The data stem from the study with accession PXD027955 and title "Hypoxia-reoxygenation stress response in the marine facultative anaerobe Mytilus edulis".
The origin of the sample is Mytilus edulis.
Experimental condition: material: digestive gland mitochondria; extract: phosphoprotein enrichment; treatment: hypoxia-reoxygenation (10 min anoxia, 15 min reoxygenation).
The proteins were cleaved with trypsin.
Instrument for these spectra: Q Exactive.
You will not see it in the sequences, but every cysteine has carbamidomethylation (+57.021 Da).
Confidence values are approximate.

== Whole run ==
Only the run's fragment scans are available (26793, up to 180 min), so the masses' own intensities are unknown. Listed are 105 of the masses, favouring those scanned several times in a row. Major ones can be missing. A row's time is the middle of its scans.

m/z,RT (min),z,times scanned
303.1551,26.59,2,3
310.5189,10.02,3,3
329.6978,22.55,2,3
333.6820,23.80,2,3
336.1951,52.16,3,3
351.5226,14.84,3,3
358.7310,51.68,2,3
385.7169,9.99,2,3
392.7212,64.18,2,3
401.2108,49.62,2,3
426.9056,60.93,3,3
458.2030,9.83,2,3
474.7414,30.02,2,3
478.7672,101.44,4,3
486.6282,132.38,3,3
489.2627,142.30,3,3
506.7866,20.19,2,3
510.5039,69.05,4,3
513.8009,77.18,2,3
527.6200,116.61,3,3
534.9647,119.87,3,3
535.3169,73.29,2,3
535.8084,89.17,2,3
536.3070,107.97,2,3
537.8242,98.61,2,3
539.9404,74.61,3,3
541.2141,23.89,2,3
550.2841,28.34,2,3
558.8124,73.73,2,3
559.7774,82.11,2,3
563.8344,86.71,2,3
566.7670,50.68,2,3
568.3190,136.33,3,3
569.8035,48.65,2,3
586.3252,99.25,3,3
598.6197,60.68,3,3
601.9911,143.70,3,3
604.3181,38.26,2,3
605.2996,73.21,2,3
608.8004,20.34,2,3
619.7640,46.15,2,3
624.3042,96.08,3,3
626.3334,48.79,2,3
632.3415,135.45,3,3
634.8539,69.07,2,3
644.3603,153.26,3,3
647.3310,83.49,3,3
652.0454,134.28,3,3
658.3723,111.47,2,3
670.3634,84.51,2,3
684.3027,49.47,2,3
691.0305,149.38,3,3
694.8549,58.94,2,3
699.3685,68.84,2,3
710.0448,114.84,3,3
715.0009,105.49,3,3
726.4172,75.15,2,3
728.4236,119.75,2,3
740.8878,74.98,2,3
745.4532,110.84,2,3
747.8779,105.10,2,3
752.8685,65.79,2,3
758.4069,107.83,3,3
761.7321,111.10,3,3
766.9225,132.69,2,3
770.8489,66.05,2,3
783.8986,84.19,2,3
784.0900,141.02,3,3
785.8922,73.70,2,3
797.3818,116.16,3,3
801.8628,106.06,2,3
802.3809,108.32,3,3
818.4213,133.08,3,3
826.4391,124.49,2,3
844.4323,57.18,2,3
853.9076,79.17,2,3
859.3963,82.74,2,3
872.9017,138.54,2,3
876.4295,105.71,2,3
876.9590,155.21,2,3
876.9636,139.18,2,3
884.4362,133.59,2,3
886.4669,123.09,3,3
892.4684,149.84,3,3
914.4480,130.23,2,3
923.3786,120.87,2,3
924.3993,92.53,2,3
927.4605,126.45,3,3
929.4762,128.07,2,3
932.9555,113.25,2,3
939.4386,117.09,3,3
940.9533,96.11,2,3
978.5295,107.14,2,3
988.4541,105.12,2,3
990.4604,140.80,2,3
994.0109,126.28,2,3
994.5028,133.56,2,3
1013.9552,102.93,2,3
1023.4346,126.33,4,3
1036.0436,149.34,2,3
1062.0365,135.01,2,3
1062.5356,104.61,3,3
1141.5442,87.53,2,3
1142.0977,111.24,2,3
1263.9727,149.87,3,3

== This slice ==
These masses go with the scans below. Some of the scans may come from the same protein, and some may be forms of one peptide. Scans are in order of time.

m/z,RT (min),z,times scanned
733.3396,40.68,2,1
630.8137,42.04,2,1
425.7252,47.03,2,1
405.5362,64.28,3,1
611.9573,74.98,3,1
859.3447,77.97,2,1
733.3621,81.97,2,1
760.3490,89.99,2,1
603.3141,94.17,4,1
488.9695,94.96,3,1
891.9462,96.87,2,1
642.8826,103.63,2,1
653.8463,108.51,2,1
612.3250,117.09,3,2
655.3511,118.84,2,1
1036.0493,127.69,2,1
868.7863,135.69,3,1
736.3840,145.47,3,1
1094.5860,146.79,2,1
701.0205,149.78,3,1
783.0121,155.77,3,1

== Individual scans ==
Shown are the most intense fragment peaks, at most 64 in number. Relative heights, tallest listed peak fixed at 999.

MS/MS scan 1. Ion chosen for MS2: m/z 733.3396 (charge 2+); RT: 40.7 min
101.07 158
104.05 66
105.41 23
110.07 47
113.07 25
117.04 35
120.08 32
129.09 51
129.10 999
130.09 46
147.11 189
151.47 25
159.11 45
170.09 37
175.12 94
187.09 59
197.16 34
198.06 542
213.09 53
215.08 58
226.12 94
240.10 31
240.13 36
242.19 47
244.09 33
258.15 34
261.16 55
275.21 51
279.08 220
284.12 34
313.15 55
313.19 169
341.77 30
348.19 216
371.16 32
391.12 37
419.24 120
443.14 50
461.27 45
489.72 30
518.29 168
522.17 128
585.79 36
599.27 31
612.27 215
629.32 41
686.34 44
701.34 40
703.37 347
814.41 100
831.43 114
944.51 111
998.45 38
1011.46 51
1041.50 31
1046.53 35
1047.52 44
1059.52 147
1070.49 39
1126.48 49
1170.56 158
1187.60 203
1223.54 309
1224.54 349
Best candidate: MM(ox)QDLQGQGLSNK
Posterior probability: 65%
Alternatives: M(ox)MQDLQGQGLSNK 35%
Same sequence; the site is what is uncertain.
From: Uncharacterized protein (MEDL_48881, A0A8S3TYV0)
Interpreted peaks, taking the likeliest candidate:
101.07  immonium Q
104.05  immonium M
129.10  y1-H2O
130.09  y1-NH3
147.11  y1
215.08  b2-CH4SO
240.13  int(GLS-H2O)
258.15  int(GLS)
261.16  y2
279.08  b2
348.19  y3
371.16  int(QGQG)
391.12  int(M(ox)QD)
461.27  y4
518.29  y5
522.17  b4
585.79  y11-NH3 2+
629.32  y6-NH3
686.34  y7-NH3
701.34  precursor-CH4SO 2+
703.37  y7
814.41  y8-NH3
831.43  y8
944.51  y9
1170.56  y11-NH3
1187.60  y11

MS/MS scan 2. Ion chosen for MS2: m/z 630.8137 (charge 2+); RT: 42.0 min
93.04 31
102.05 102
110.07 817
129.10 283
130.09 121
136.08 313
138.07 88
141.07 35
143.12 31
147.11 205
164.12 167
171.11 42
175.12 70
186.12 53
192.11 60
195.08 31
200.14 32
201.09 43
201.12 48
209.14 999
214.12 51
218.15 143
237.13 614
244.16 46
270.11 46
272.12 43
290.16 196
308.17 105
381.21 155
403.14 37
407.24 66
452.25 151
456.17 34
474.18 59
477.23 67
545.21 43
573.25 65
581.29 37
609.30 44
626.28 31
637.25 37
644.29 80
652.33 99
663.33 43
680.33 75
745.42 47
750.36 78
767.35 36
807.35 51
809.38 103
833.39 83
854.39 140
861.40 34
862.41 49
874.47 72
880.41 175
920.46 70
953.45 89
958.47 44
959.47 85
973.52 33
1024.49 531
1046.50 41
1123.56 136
Best candidate: NPEGLSSVTNDK
Posterior probability: 75%
From: BLVRB (MEDL_32733, A0A8S3SMD6), if the peptide is right
Interpreted peaks:
102.05  immonium E
129.10  y1-H2O
130.09  y1-NH3
147.11  y1
195.08  b2-NH3
477.23  y4
663.33  y6
750.36  y7
767.35  b8-NH3
920.46  y9

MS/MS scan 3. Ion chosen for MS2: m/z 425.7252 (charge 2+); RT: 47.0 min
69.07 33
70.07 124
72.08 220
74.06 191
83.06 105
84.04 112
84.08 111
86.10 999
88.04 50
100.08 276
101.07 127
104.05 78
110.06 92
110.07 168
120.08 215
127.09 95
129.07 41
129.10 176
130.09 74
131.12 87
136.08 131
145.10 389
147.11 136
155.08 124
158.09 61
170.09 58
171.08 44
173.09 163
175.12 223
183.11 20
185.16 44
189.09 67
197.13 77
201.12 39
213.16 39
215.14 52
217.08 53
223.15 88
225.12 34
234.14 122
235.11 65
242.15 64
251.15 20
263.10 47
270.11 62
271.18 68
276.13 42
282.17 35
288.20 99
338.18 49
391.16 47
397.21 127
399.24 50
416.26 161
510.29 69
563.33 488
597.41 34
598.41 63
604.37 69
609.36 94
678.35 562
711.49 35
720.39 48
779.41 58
Best candidate: ATDFQIR
Posterior probability: 99%
From: MYOF (MEDL_10205, A0A8S3QE80)
Interpreted peaks:
74.06  immonium T
84.04  immonium Q-NH3
86.10  immonium L/I
88.04  immonium D
101.07  immonium Q
120.08  immonium F
145.10  a2
155.08  b2-H2O
158.09  y1-NH3
173.09  b2
175.12  y1
189.09  int(TD-CO)
217.08  int(TD)
235.11  int(DF-CO)
242.15  int(QI)
263.10  int(DF)
270.11  b3-H2O
271.18  y2-NH3
276.13  int(FQ)
282.17  y4 2+
288.20  y2
391.16  int(DFQ)
399.24  y3-NH3
416.26  y3
563.33  y4
678.35  y5
779.41  y6

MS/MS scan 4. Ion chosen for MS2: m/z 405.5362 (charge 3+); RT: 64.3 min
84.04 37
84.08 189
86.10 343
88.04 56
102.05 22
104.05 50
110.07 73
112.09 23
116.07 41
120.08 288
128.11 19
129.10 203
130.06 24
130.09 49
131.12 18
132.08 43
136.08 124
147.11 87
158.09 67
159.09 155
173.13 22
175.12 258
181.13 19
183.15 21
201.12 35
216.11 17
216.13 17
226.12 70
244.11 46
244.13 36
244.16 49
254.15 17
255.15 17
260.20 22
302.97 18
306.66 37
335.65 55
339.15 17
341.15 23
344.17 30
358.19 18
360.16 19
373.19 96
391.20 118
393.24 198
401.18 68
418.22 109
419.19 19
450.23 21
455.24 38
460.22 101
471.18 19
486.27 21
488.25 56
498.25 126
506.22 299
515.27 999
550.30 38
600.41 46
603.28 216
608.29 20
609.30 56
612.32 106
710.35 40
Best candidate: DKFDPPPGWR
Posterior probability: 99%
From: MYOF (MEDL_10205, A0A8S3QE80)
Interpreted peaks:
84.08  immonium K-NH3
88.04  a1
112.09  immonium R-NH3
120.08  immonium F
158.09  y1-NH3
159.09  immonium W
175.12  y1
216.11  int(GW-CO)
216.13  a2
226.12  b2-H2O
244.11  int(GW)
244.13  b2
306.66  y5 2+
344.17  y2-NH3
373.19  b3-H2O
391.20  b3
418.22  y3
419.19  b8-NH3 2+
488.25  int(KFDP)
498.25  y4-NH3
506.22  b4
515.27  y4
603.28  b5
612.32  y5

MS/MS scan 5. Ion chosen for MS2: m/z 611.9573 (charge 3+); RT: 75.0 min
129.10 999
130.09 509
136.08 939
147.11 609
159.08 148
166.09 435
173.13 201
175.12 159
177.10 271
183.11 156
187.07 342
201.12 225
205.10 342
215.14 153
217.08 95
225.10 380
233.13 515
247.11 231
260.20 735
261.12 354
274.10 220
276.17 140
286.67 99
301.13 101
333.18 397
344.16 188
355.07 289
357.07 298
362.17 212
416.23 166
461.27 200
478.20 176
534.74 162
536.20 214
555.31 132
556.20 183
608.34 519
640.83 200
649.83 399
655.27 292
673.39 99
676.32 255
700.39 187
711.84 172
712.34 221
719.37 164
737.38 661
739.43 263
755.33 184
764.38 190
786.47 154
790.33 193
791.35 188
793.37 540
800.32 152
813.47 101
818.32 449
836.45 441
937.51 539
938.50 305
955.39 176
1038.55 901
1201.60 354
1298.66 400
Best candidate: FGESDPYTTVEFKGEK
Posterior probability: 99%
From: MYOF (MEDL_10205, A0A8S3QE80)
Interpreted peaks:
129.10  y1-H2O
130.09  y1-NH3
136.08  immonium Y
147.11  y1
159.08  int(GE-CO)
173.13  int(TV-CO)
177.10  a2
183.11  int(TV-H2O)
187.07  int(GE)
201.12  int(TV)
205.10  b2
217.08  int(ES)
233.13  int(PY-CO)
261.12  int(PY)
274.10  int(GES)
276.17  int(FK)
333.18  y3
344.16  int(PYT-H2O)
362.17  int(PYT)
461.27  y4
536.20  b5
608.34  y5
640.83  y11-H2O 2+
649.83  y11 2+
719.37  y6-H2O
737.38  y6
836.45  y7
1038.55  y9
1201.60  y10
1298.66  y11

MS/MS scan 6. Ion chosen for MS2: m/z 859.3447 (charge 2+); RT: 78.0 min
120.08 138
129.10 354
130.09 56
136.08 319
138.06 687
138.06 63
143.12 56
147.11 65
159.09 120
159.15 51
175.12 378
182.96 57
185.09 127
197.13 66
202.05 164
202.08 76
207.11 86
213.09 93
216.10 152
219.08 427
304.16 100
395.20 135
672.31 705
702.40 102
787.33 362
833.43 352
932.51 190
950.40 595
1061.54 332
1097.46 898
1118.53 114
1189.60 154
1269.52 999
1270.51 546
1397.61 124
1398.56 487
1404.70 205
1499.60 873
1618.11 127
Best candidate: AM(ox)TEGDFYDNYGYR
Posterior probability: 99%
From: Uncharacterized protein (MEDL_33236, A0A8S3SGX1)
Interpreted peaks:
120.08  immonium F
136.08  immonium Y
175.12  y1
219.08  b2
395.20  y3
672.31  y5
787.33  y6
950.40  y7
1097.46  y8
1269.52  y10
1398.56  y11
1499.60  y12

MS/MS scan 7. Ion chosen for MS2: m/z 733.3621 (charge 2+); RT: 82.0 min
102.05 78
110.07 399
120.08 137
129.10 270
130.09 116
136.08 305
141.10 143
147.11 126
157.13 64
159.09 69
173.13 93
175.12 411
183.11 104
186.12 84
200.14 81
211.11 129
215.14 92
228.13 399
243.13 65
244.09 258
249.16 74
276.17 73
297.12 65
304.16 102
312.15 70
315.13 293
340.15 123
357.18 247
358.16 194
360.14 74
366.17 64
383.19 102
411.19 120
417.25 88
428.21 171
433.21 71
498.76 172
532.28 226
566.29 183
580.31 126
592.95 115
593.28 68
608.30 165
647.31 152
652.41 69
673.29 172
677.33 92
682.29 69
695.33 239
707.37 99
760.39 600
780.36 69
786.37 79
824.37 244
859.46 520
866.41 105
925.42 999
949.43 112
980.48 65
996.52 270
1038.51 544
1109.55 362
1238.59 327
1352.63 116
Best candidate: INEAITEEYLDR
Posterior probability: 99%
From: Uncharacterized protein (MEDL_48881, A0A8S3TYV0)
Interpreted peaks:
102.05  immonium E
136.08  immonium Y
175.12  y1
200.14  a2
211.11  b2-NH3
215.14  int(IT)
228.13  b2
244.09  int(NE)
297.12  int(NEA-H2O)
315.13  int(NEA)
340.15  b3-NH3
357.18  b3
360.14  int(TEE)
411.19  b4-NH3
428.21  b4
566.29  y4
695.33  y5
824.37  y6
925.42  y7
1038.51  y8
1109.55  y9
1238.59  y10
1352.63  y11

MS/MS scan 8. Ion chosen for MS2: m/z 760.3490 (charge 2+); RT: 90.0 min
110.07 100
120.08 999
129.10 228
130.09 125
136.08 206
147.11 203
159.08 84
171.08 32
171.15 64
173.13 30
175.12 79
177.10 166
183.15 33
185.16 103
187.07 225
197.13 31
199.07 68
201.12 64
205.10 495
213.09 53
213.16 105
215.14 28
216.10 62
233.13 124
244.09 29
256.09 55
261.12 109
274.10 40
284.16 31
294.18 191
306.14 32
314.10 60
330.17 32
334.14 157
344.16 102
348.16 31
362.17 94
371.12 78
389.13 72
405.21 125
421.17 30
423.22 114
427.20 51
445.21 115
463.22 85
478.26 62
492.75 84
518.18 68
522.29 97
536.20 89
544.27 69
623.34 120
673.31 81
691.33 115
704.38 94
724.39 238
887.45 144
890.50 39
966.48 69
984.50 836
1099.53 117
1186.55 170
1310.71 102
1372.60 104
Relative to scan 5, this peptide measures about 314.17 Da lighter. Recurring here: scan 5's b2, b5 and y1. Shifted by that mass: scan 5's y5 to 294.18 (y2 here), y6 to 423.22 (y3 here), y7 to 522.29 (y4 here), y9 to 724.39 (y6 here), y10 to 887.45 (y7 here).
Best candidate: FGESDPYTTVEFK
Posterior probability: 99%
From: MYOF (MEDL_10205, A0A8S3QE80)
Interpreted peaks:
120.08  immonium F
129.10  y1-H2O
130.09  y1-NH3
136.08  immonium Y
147.11  y1
159.08  int(GE-CO)
173.13  int(TV-CO)
177.10  a2
187.07  int(GE)
201.12  int(TV)
205.10  b2
213.09  int(DP)
233.13  int(PY-CO)
261.12  int(PY)
294.18  y2
306.14  a3
330.17  int(TVE)
334.14  b3
344.16  int(PYT-H2O)
362.17  int(PYT)
389.13  int(GESD)
405.21  y3-H2O
421.17  b4
423.22  y3
463.22  int(PYTT)
492.75  y8 2+
518.18  b5-H2O
522.29  y4
536.20  b5
623.34  y5
691.33  int(PYTTVE)
724.39  y6
887.45  y7
966.48  y8-H2O
984.50  y8
1099.53  y9
1186.55  y10
1372.60  y12

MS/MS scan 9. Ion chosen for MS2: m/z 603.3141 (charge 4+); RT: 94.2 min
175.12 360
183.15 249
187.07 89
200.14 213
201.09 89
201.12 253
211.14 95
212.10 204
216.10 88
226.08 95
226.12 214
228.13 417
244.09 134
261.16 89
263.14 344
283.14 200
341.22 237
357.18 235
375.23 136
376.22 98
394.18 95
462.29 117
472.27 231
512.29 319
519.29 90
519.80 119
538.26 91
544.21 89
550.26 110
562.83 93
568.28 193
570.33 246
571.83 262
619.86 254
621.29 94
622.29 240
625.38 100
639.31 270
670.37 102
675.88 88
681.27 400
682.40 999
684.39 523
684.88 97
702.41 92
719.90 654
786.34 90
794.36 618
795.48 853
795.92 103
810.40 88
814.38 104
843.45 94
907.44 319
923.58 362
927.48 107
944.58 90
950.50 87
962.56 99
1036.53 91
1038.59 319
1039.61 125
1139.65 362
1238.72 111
Best candidate: QDLPNAM(ox)NAAEVTDKLGLHSLR via the M+1 peak
Posterior probability: 98%
From: ADP-ribosylation factor (MEDL_42377, A0A8S3TKM9)
Interpreted peaks:
175.12  y1
183.15  int(LP-CO)
201.09  int(AE)
201.12  int(VT)
211.14  int(LP)
212.10  int(PN)
216.10  a2
226.08  b2-H2O
244.09  b2
283.14  int(PNA)
357.18  b3
375.23  y3
462.29  y8 2+
512.29  y4
519.80  y9 2+
544.21  int(PNAM(ox)N)
550.26  b5-H2O
568.28  b5
570.33  y10 2+
619.86  y11 2+
621.29  b6-H2O
622.29  b6-NH3
625.38  y5
639.31  b6
675.88  y12-NH3 2+
682.40  y6
684.39  y12 2+
719.90  y13 2+
786.34  b7
795.48  y7
923.58  y8
1038.59  y9
1139.65  y10
1238.72  y11

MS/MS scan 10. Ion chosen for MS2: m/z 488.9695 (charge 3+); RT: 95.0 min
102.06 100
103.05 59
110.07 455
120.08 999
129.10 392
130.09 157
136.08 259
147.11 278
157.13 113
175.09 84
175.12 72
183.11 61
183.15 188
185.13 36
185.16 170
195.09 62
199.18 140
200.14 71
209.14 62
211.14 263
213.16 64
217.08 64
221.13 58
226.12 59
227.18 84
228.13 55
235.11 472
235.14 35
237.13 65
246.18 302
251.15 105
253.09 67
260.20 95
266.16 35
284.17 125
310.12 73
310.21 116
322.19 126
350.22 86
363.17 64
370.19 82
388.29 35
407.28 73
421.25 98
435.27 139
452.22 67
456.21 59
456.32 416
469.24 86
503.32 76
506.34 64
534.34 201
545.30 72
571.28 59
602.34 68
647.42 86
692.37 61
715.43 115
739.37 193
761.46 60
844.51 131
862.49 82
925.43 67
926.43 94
Best candidate: LALHVLNTFPIVK
Posterior probability: 98%
From: MYOF (MEDL_10205, A0A8S3QE80)
Interpreted peaks:
110.07  immonium H
120.08  immonium F
129.10  y1-H2O
130.09  y1-NH3
147.11  y1
157.13  a2
185.13  b2
246.18  y2
310.21  int(PIV)
322.19  int(ALH)
350.22  int(LHV)
363.17  int(NTF)
407.28  a4
421.25  int(ALHV)
435.27  b4
456.32  y4
506.34  a5
534.34  b5
545.30  b10-NH3 2+
647.42  b6
761.46  b7
844.51  b8-H2O

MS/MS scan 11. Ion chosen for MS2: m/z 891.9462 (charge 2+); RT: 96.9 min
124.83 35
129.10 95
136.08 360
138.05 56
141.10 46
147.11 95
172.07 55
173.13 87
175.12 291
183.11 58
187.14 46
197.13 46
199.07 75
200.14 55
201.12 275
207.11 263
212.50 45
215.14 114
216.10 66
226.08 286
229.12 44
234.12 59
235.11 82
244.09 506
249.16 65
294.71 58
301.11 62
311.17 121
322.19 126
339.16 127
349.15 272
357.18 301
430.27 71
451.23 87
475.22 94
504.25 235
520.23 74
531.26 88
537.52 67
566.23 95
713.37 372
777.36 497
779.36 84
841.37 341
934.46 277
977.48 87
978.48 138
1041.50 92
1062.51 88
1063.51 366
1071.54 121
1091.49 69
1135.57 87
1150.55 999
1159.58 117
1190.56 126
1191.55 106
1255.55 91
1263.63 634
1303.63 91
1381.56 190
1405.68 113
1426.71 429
Best candidate: ENIYLSENQLQEFR
Posterior probability: 90%
From: carbonic anhydrase (MEDL_31116, A0A8S3SKJ7)
Interpreted peaks:
136.08  immonium Y
173.13  int(LS-CO)
175.12  y1
183.11  int(LS-H2O)
201.12  int(LS)
216.10  a2
226.08  b2-H2O
244.09  b2
322.19  y2
339.16  b3-H2O
357.18  b3
451.23  y3
934.46  y7
1063.51  y8
1091.49  b9
1150.55  y9
1263.63  y10
1426.71  y11

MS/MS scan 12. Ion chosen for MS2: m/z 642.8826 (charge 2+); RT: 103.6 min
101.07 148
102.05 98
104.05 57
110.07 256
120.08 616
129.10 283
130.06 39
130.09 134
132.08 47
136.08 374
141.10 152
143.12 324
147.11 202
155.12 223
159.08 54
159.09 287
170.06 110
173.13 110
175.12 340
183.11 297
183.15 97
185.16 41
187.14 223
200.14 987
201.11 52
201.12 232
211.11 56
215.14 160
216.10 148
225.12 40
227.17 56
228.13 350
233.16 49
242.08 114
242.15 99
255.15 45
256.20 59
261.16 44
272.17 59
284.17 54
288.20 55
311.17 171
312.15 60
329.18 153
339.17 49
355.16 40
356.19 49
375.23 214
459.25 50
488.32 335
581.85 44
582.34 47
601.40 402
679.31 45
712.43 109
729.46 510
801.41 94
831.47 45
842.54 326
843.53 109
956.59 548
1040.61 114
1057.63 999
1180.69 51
Best candidate: NLTNLQILSLR
Posterior probability: 99%
From: Leucine-rich repeat protein soc-2 homolog (MEDL_48890, A0A8S3U0Z1)
Interpreted peaks:
101.07  immonium Q
173.13  int(LS-CO)
175.12  y1
183.11  int(LS-H2O)
187.14  int(LT-CO)
200.14  a2
201.12  int(LS)
211.11  b2-NH3
215.14  int(LT)
216.10  int(TN)
227.17  int(IL)
228.13  b2
242.15  int(LQ)
288.20  y2
311.17  b3-H2O
312.15  b3-NH3
329.18  b3
356.19  int(NLQ)
375.23  y3
488.32  y4
601.40  y5
712.43  y6-NH3
729.46  y6
842.54  y7
956.59  y8
1040.61  y9-NH3
1057.63  y9

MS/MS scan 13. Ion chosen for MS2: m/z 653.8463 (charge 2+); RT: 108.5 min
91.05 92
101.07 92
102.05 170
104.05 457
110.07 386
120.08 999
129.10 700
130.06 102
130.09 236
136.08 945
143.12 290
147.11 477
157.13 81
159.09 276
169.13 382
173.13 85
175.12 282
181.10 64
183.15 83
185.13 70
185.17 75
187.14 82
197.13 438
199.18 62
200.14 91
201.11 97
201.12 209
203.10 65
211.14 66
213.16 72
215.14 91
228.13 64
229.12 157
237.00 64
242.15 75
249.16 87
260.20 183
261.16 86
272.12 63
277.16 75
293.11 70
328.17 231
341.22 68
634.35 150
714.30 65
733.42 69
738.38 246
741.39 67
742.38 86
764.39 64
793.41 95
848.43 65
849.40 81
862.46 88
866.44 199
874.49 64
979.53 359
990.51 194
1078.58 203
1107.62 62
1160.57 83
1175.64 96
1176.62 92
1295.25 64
Best candidate: MPVLQWYEIK
Posterior probability: 99%
From: MYOF (MEDL_10205, A0A8S3QE80)
Interpreted peaks:
101.07  immonium Q
102.05  immonium E
104.05  immonium M
129.10  y1-H2O
130.09  y1-NH3
136.08  immonium Y
147.11  y1
159.09  immonium W
201.11  a2
260.20  y2
328.17  b3
341.22  int(VLQ)
738.38  y5
848.43  y6-H2O
849.40  y6-NH3
866.44  y6
979.53  y7
1078.58  y8
1160.57  b9
1175.64  y9

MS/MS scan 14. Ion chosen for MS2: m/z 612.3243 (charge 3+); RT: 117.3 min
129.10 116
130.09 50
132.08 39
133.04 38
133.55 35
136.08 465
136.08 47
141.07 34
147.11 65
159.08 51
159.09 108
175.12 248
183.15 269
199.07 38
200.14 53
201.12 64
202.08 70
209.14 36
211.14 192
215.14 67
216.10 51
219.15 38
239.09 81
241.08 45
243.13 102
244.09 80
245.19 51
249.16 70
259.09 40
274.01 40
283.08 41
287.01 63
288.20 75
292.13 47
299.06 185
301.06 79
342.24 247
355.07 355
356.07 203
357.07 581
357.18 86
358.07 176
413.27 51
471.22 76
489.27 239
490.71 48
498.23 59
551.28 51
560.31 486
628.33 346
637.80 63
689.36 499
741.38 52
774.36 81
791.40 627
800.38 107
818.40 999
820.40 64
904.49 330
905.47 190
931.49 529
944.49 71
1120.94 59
Best candidate: KEELQYIIEEASNLR
Posterior probability: 99%
From: MYOF (MEDL_10205, A0A8S3QE80)
Interpreted peaks:
136.08  immonium Y
141.07  int(AS-H2O)
159.08  int(AS)
175.12  y1
202.08  int(SN)
215.14  int(EL-CO)
241.08  int(EE-H2O)
243.13  int(EL)
259.09  int(EE)
288.20  y2
292.13  int(QY)
489.27  y4
560.31  y5
628.33  b5
689.36  y6
774.36  b6-NH3
791.40  b6
800.38  y7-H2O
818.40  y7
904.49  b7
931.49  y8

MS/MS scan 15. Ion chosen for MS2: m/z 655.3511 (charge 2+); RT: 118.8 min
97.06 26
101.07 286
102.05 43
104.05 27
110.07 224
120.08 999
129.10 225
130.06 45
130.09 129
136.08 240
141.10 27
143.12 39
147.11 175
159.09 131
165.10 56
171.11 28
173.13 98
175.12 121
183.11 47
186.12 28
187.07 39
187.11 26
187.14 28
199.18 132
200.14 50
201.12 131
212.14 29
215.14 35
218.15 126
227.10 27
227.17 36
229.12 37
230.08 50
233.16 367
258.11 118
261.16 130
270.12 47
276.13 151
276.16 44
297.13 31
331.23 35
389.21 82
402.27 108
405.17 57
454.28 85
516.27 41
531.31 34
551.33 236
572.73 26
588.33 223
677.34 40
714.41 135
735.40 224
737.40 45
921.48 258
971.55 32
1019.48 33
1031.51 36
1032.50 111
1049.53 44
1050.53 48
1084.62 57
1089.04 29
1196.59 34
Best candidate: IFQWFGEALAK
Posterior probability: 99%
From: Uncharacterized protein (MEDL_35610, A0A8S3SUQ1)
Interpreted peaks:
101.07  immonium Q
102.05  immonium E
120.08  immonium F
129.10  y1-H2O
130.09  y1-NH3
147.11  y1
159.09  immonium W
187.07  int(GE)
200.14  y2-H2O
201.12  y2-NH3
218.15  y2
233.16  a2
258.11  int(GEA)
261.16  b2
276.13  int(FQ)
331.23  y3
389.21  b3
402.27  y4
405.17  int(FGEA)
516.27  y9-H2O 2+
531.31  y5
588.33  y6
735.40  y7
921.48  y8
1031.51  y9-H2O
1032.50  y9-NH3
1049.53  y9
1050.53  y9 iso1
1196.59  y10

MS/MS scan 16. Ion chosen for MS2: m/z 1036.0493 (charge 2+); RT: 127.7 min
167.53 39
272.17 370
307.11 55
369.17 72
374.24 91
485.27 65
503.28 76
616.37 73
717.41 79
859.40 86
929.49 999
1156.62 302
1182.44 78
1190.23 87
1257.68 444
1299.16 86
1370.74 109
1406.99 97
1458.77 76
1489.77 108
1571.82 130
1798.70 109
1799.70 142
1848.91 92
Best candidate: LGLSENSLTNLPDTLENLK
Posterior probability: 99%
From: Leucine-rich repeat protein soc-2 homolog (MEDL_48890, A0A8S3U0Z1)
Interpreted peaks:
374.24  y3
485.27  y4-H2O
503.28  y4
616.37  y5
717.41  y6
929.49  y8
1156.62  y10
1257.68  y11
1370.74  y12
1571.82  y14

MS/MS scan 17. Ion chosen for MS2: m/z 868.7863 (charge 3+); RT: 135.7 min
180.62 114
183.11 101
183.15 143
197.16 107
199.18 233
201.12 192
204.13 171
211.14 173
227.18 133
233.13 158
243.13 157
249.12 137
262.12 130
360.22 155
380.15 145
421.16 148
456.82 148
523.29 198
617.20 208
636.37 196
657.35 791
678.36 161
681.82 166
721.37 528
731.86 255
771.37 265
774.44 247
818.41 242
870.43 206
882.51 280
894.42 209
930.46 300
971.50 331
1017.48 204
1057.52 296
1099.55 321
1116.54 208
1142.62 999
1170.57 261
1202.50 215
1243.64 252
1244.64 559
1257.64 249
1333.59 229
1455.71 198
Best candidate: KLFGSDDNKELVDPYFVLTFAGK via the M+1 peak
Posterior probability: 85%
From: a variant or close relative of MYOF (MEDL_10205, A0A8S3QE80)
Interpreted peaks:
204.13  y2
523.29  y5
636.37  y6
771.37  b14-NH3 2+
882.51  y8
1116.54  b10-H2O
1142.62  y10
1257.64  y11

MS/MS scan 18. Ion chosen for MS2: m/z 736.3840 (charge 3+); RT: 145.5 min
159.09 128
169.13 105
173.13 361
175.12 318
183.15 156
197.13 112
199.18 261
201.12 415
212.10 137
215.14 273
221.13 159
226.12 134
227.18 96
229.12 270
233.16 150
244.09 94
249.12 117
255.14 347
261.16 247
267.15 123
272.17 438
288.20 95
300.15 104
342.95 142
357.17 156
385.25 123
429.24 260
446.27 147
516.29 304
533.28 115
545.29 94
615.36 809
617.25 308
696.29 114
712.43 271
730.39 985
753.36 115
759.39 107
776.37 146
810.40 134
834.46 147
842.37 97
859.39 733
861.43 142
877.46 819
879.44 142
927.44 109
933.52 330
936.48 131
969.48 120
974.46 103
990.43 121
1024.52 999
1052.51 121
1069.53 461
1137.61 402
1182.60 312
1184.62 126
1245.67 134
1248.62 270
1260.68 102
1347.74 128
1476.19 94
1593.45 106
Best candidate: KNPNFEEPILFFDVMLPR via the M+1 peak
Posterior probability: 99%
From: MYOF (MEDL_10205, A0A8S3QE80)
Interpreted peaks:
175.12  y1
199.18  int(IL-CO)
212.10  int(NP)
226.12  b2-NH3
227.18  int(IL)
233.16  int(LF-CO)
255.14  y2-NH3
261.16  int(LF)
272.17  y2
385.25  y3
516.29  y4
615.36  y5
617.25  int(PNFEE)
730.39  y6
842.37  b7-NH3
859.39  b7
877.46  y7
1024.52  y8
1052.51  b9-NH3
1069.53  b9
1137.61  y9
1182.60  b10
1347.74  y11

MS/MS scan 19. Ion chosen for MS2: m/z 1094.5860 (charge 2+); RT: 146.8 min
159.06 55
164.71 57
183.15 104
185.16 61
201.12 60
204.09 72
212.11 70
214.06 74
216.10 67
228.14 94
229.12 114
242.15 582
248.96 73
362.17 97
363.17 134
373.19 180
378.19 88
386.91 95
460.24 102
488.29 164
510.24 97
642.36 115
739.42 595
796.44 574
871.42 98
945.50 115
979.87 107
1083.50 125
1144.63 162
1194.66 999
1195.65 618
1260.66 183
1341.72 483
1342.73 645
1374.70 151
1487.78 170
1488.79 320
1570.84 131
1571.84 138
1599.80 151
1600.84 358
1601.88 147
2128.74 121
Best candidate: IQMFVDIFPTSLGPPGPPFK
Posterior probability: 90%
From: MYOF (MEDL_10205, A0A8S3QE80)
Interpreted peaks:
201.12  int(SL)
229.12  int(DI)
242.15  b2
362.17  int(FVD)
373.19  b3
378.19  int(MFV)
488.29  y4
642.36  y6
739.42  y7
796.44  y8
1194.66  y12
1341.72  y13
1342.73  y13 iso1
1374.70  b12-H2O

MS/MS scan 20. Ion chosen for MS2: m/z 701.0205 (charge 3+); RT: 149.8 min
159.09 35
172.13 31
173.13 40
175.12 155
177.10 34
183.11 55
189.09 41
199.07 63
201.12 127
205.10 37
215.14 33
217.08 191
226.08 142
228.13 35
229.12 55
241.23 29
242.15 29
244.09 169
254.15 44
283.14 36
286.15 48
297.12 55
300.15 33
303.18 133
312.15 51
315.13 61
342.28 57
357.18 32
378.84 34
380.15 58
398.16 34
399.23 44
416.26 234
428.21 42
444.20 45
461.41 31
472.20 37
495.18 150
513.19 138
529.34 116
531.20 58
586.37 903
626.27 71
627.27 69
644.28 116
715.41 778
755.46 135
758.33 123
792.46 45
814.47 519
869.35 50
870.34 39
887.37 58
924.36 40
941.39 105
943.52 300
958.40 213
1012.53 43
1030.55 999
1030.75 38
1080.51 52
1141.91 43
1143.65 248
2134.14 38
Best candidate: ENATDINEAISEVEGILQR
Posterior probability: 99%
From: MYOF (MEDL_10205, A0A8S3QE80)
Interpreted peaks:
173.13  int(IS-CO)
175.12  y1
183.11  int(IS-H2O)
189.09  int(TD-CO)
199.07  int(TD-H2O)
201.12  int(IS)
217.08  int(TD)
226.08  b2-H2O
228.13  int(IN)
229.12  int(DI)
242.15  int(LQ)
244.09  b2
286.15  y2-NH3
297.12  b3-H2O
300.15  int(EGI)
303.18  y2
315.13  b3
357.18  int(INE)
398.16  b4-H2O
399.23  y3-NH3
416.26  y3
428.21  int(INEA)
472.20  int(DINE)
513.19  b5-H2O
529.34  y4
531.20  b5
586.37  y5
626.27  b6-H2O
627.27  b6-NH3
644.28  b6
715.41  y6
758.33  b7
814.47  y7
869.35  b8-H2O
870.34  b8-NH3
887.37  b8
941.39  b9-NH3
943.52  y8
958.40  b9
1012.53  y9-H2O
1030.55  y9

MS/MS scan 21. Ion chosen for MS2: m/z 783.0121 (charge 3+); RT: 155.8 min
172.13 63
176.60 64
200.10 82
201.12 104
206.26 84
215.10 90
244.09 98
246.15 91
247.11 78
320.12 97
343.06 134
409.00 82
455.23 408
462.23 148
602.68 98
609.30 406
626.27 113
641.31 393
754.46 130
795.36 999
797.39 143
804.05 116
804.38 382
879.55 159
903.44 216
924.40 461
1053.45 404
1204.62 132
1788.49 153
Best candidate: not identified
Seems to contain ions of: AFVHWYVGEGM(ox)EEGEFSEAR/3 at m/z 782.68, with y4 462.23, y5 609.30, y7 795.36, b6 804.38, y8 924.40, y9 1053.45

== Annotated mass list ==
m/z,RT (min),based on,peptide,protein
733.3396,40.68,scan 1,MM(ox)QDLQGQGLSNK (site uncertain),Uncharacterized protein (A0A8S3TYV0)
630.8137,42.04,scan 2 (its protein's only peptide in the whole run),NPEGLSSVTNDK (uncertain),"BLVRB (A0A8S3SMD6), if the peptide is right (rests on one peptide)"
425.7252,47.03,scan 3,ATDFQIR,MYOF (A0A8S3QE80)
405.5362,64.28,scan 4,DKFDPPPGWR,MYOF (A0A8S3QE80)
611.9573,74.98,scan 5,FGESDPYTTVEFKGEK,MYOF (A0A8S3QE80)
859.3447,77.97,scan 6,AM(ox)TEGDFYDNYGYR,Uncharacterized protein (A0A8S3SGX1)
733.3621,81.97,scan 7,INEAITEEYLDR,Uncharacterized protein (A0A8S3TYV0)
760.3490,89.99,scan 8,FGESDPYTTVEFK,MYOF (A0A8S3QE80)
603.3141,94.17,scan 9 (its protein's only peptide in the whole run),QDLPNAM(ox)NAAEVTDKLGLHSLR via the M+1 peak,ADP-ribosylation factor (A0A8S3TKM9) (rests on one peptide)
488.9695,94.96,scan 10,LALHVLNTFPIVK,MYOF (A0A8S3QE80)
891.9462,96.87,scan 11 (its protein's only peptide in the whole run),ENIYLSENQLQEFR,carbonic anhydrase (A0A8S3SKJ7) (rests on one peptide)
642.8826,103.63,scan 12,NLTNLQILSLR,Leucine-rich repeat protein soc-2 homolog (A0A8S3U0Z1)
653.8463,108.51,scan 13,MPVLQWYEIK,MYOF (A0A8S3QE80)
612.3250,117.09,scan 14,KEELQYIIEEASNLR,MYOF (A0A8S3QE80)
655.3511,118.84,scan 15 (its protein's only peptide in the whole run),IFQWFGEALAK,Uncharacterized protein (A0A8S3SUQ1) (rests on one peptide)
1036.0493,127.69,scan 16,LGLSENSLTNLPDTLENLK,Leucine-rich repeat protein soc-2 homolog (A0A8S3U0Z1)
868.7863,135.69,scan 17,KLFGSDDNKELVDPYFVLTFAGK via the M+1 peak,a variant or close relative of MYOF (A0A8S3QE80)
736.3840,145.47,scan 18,KNPNFEEPILFFDVMLPR via the M+1 peak,MYOF (A0A8S3QE80)
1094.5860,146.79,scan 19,IQMFVDIFPTSLGPPGPPFK,MYOF (A0A8S3QE80)
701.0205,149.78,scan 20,ENATDINEAISEVEGILQR,MYOF (A0A8S3QE80)
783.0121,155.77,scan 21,not assigned,-

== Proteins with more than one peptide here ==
- Scans 1 and 7: 2 peptides of Uncharacterized protein (MEDL_48881, A0A8S3TYV0). These scans cover residues 276-288 and 294-305 of its 826 residues.
- Scans 3, 4, 5, 8, 10, 13, 14, 17, 18, 19 and 20: 11 peptides of MYOF (MEDL_10205, A0A8S3QE80) or of its close relatives.
- Scans 12 and 16: 2 peptides of Leucine-rich repeat protein soc-2 homolog (MEDL_48890, A0A8S3U0Z1). These scans cover residues 191-209 and 253-263 of its 622 residues.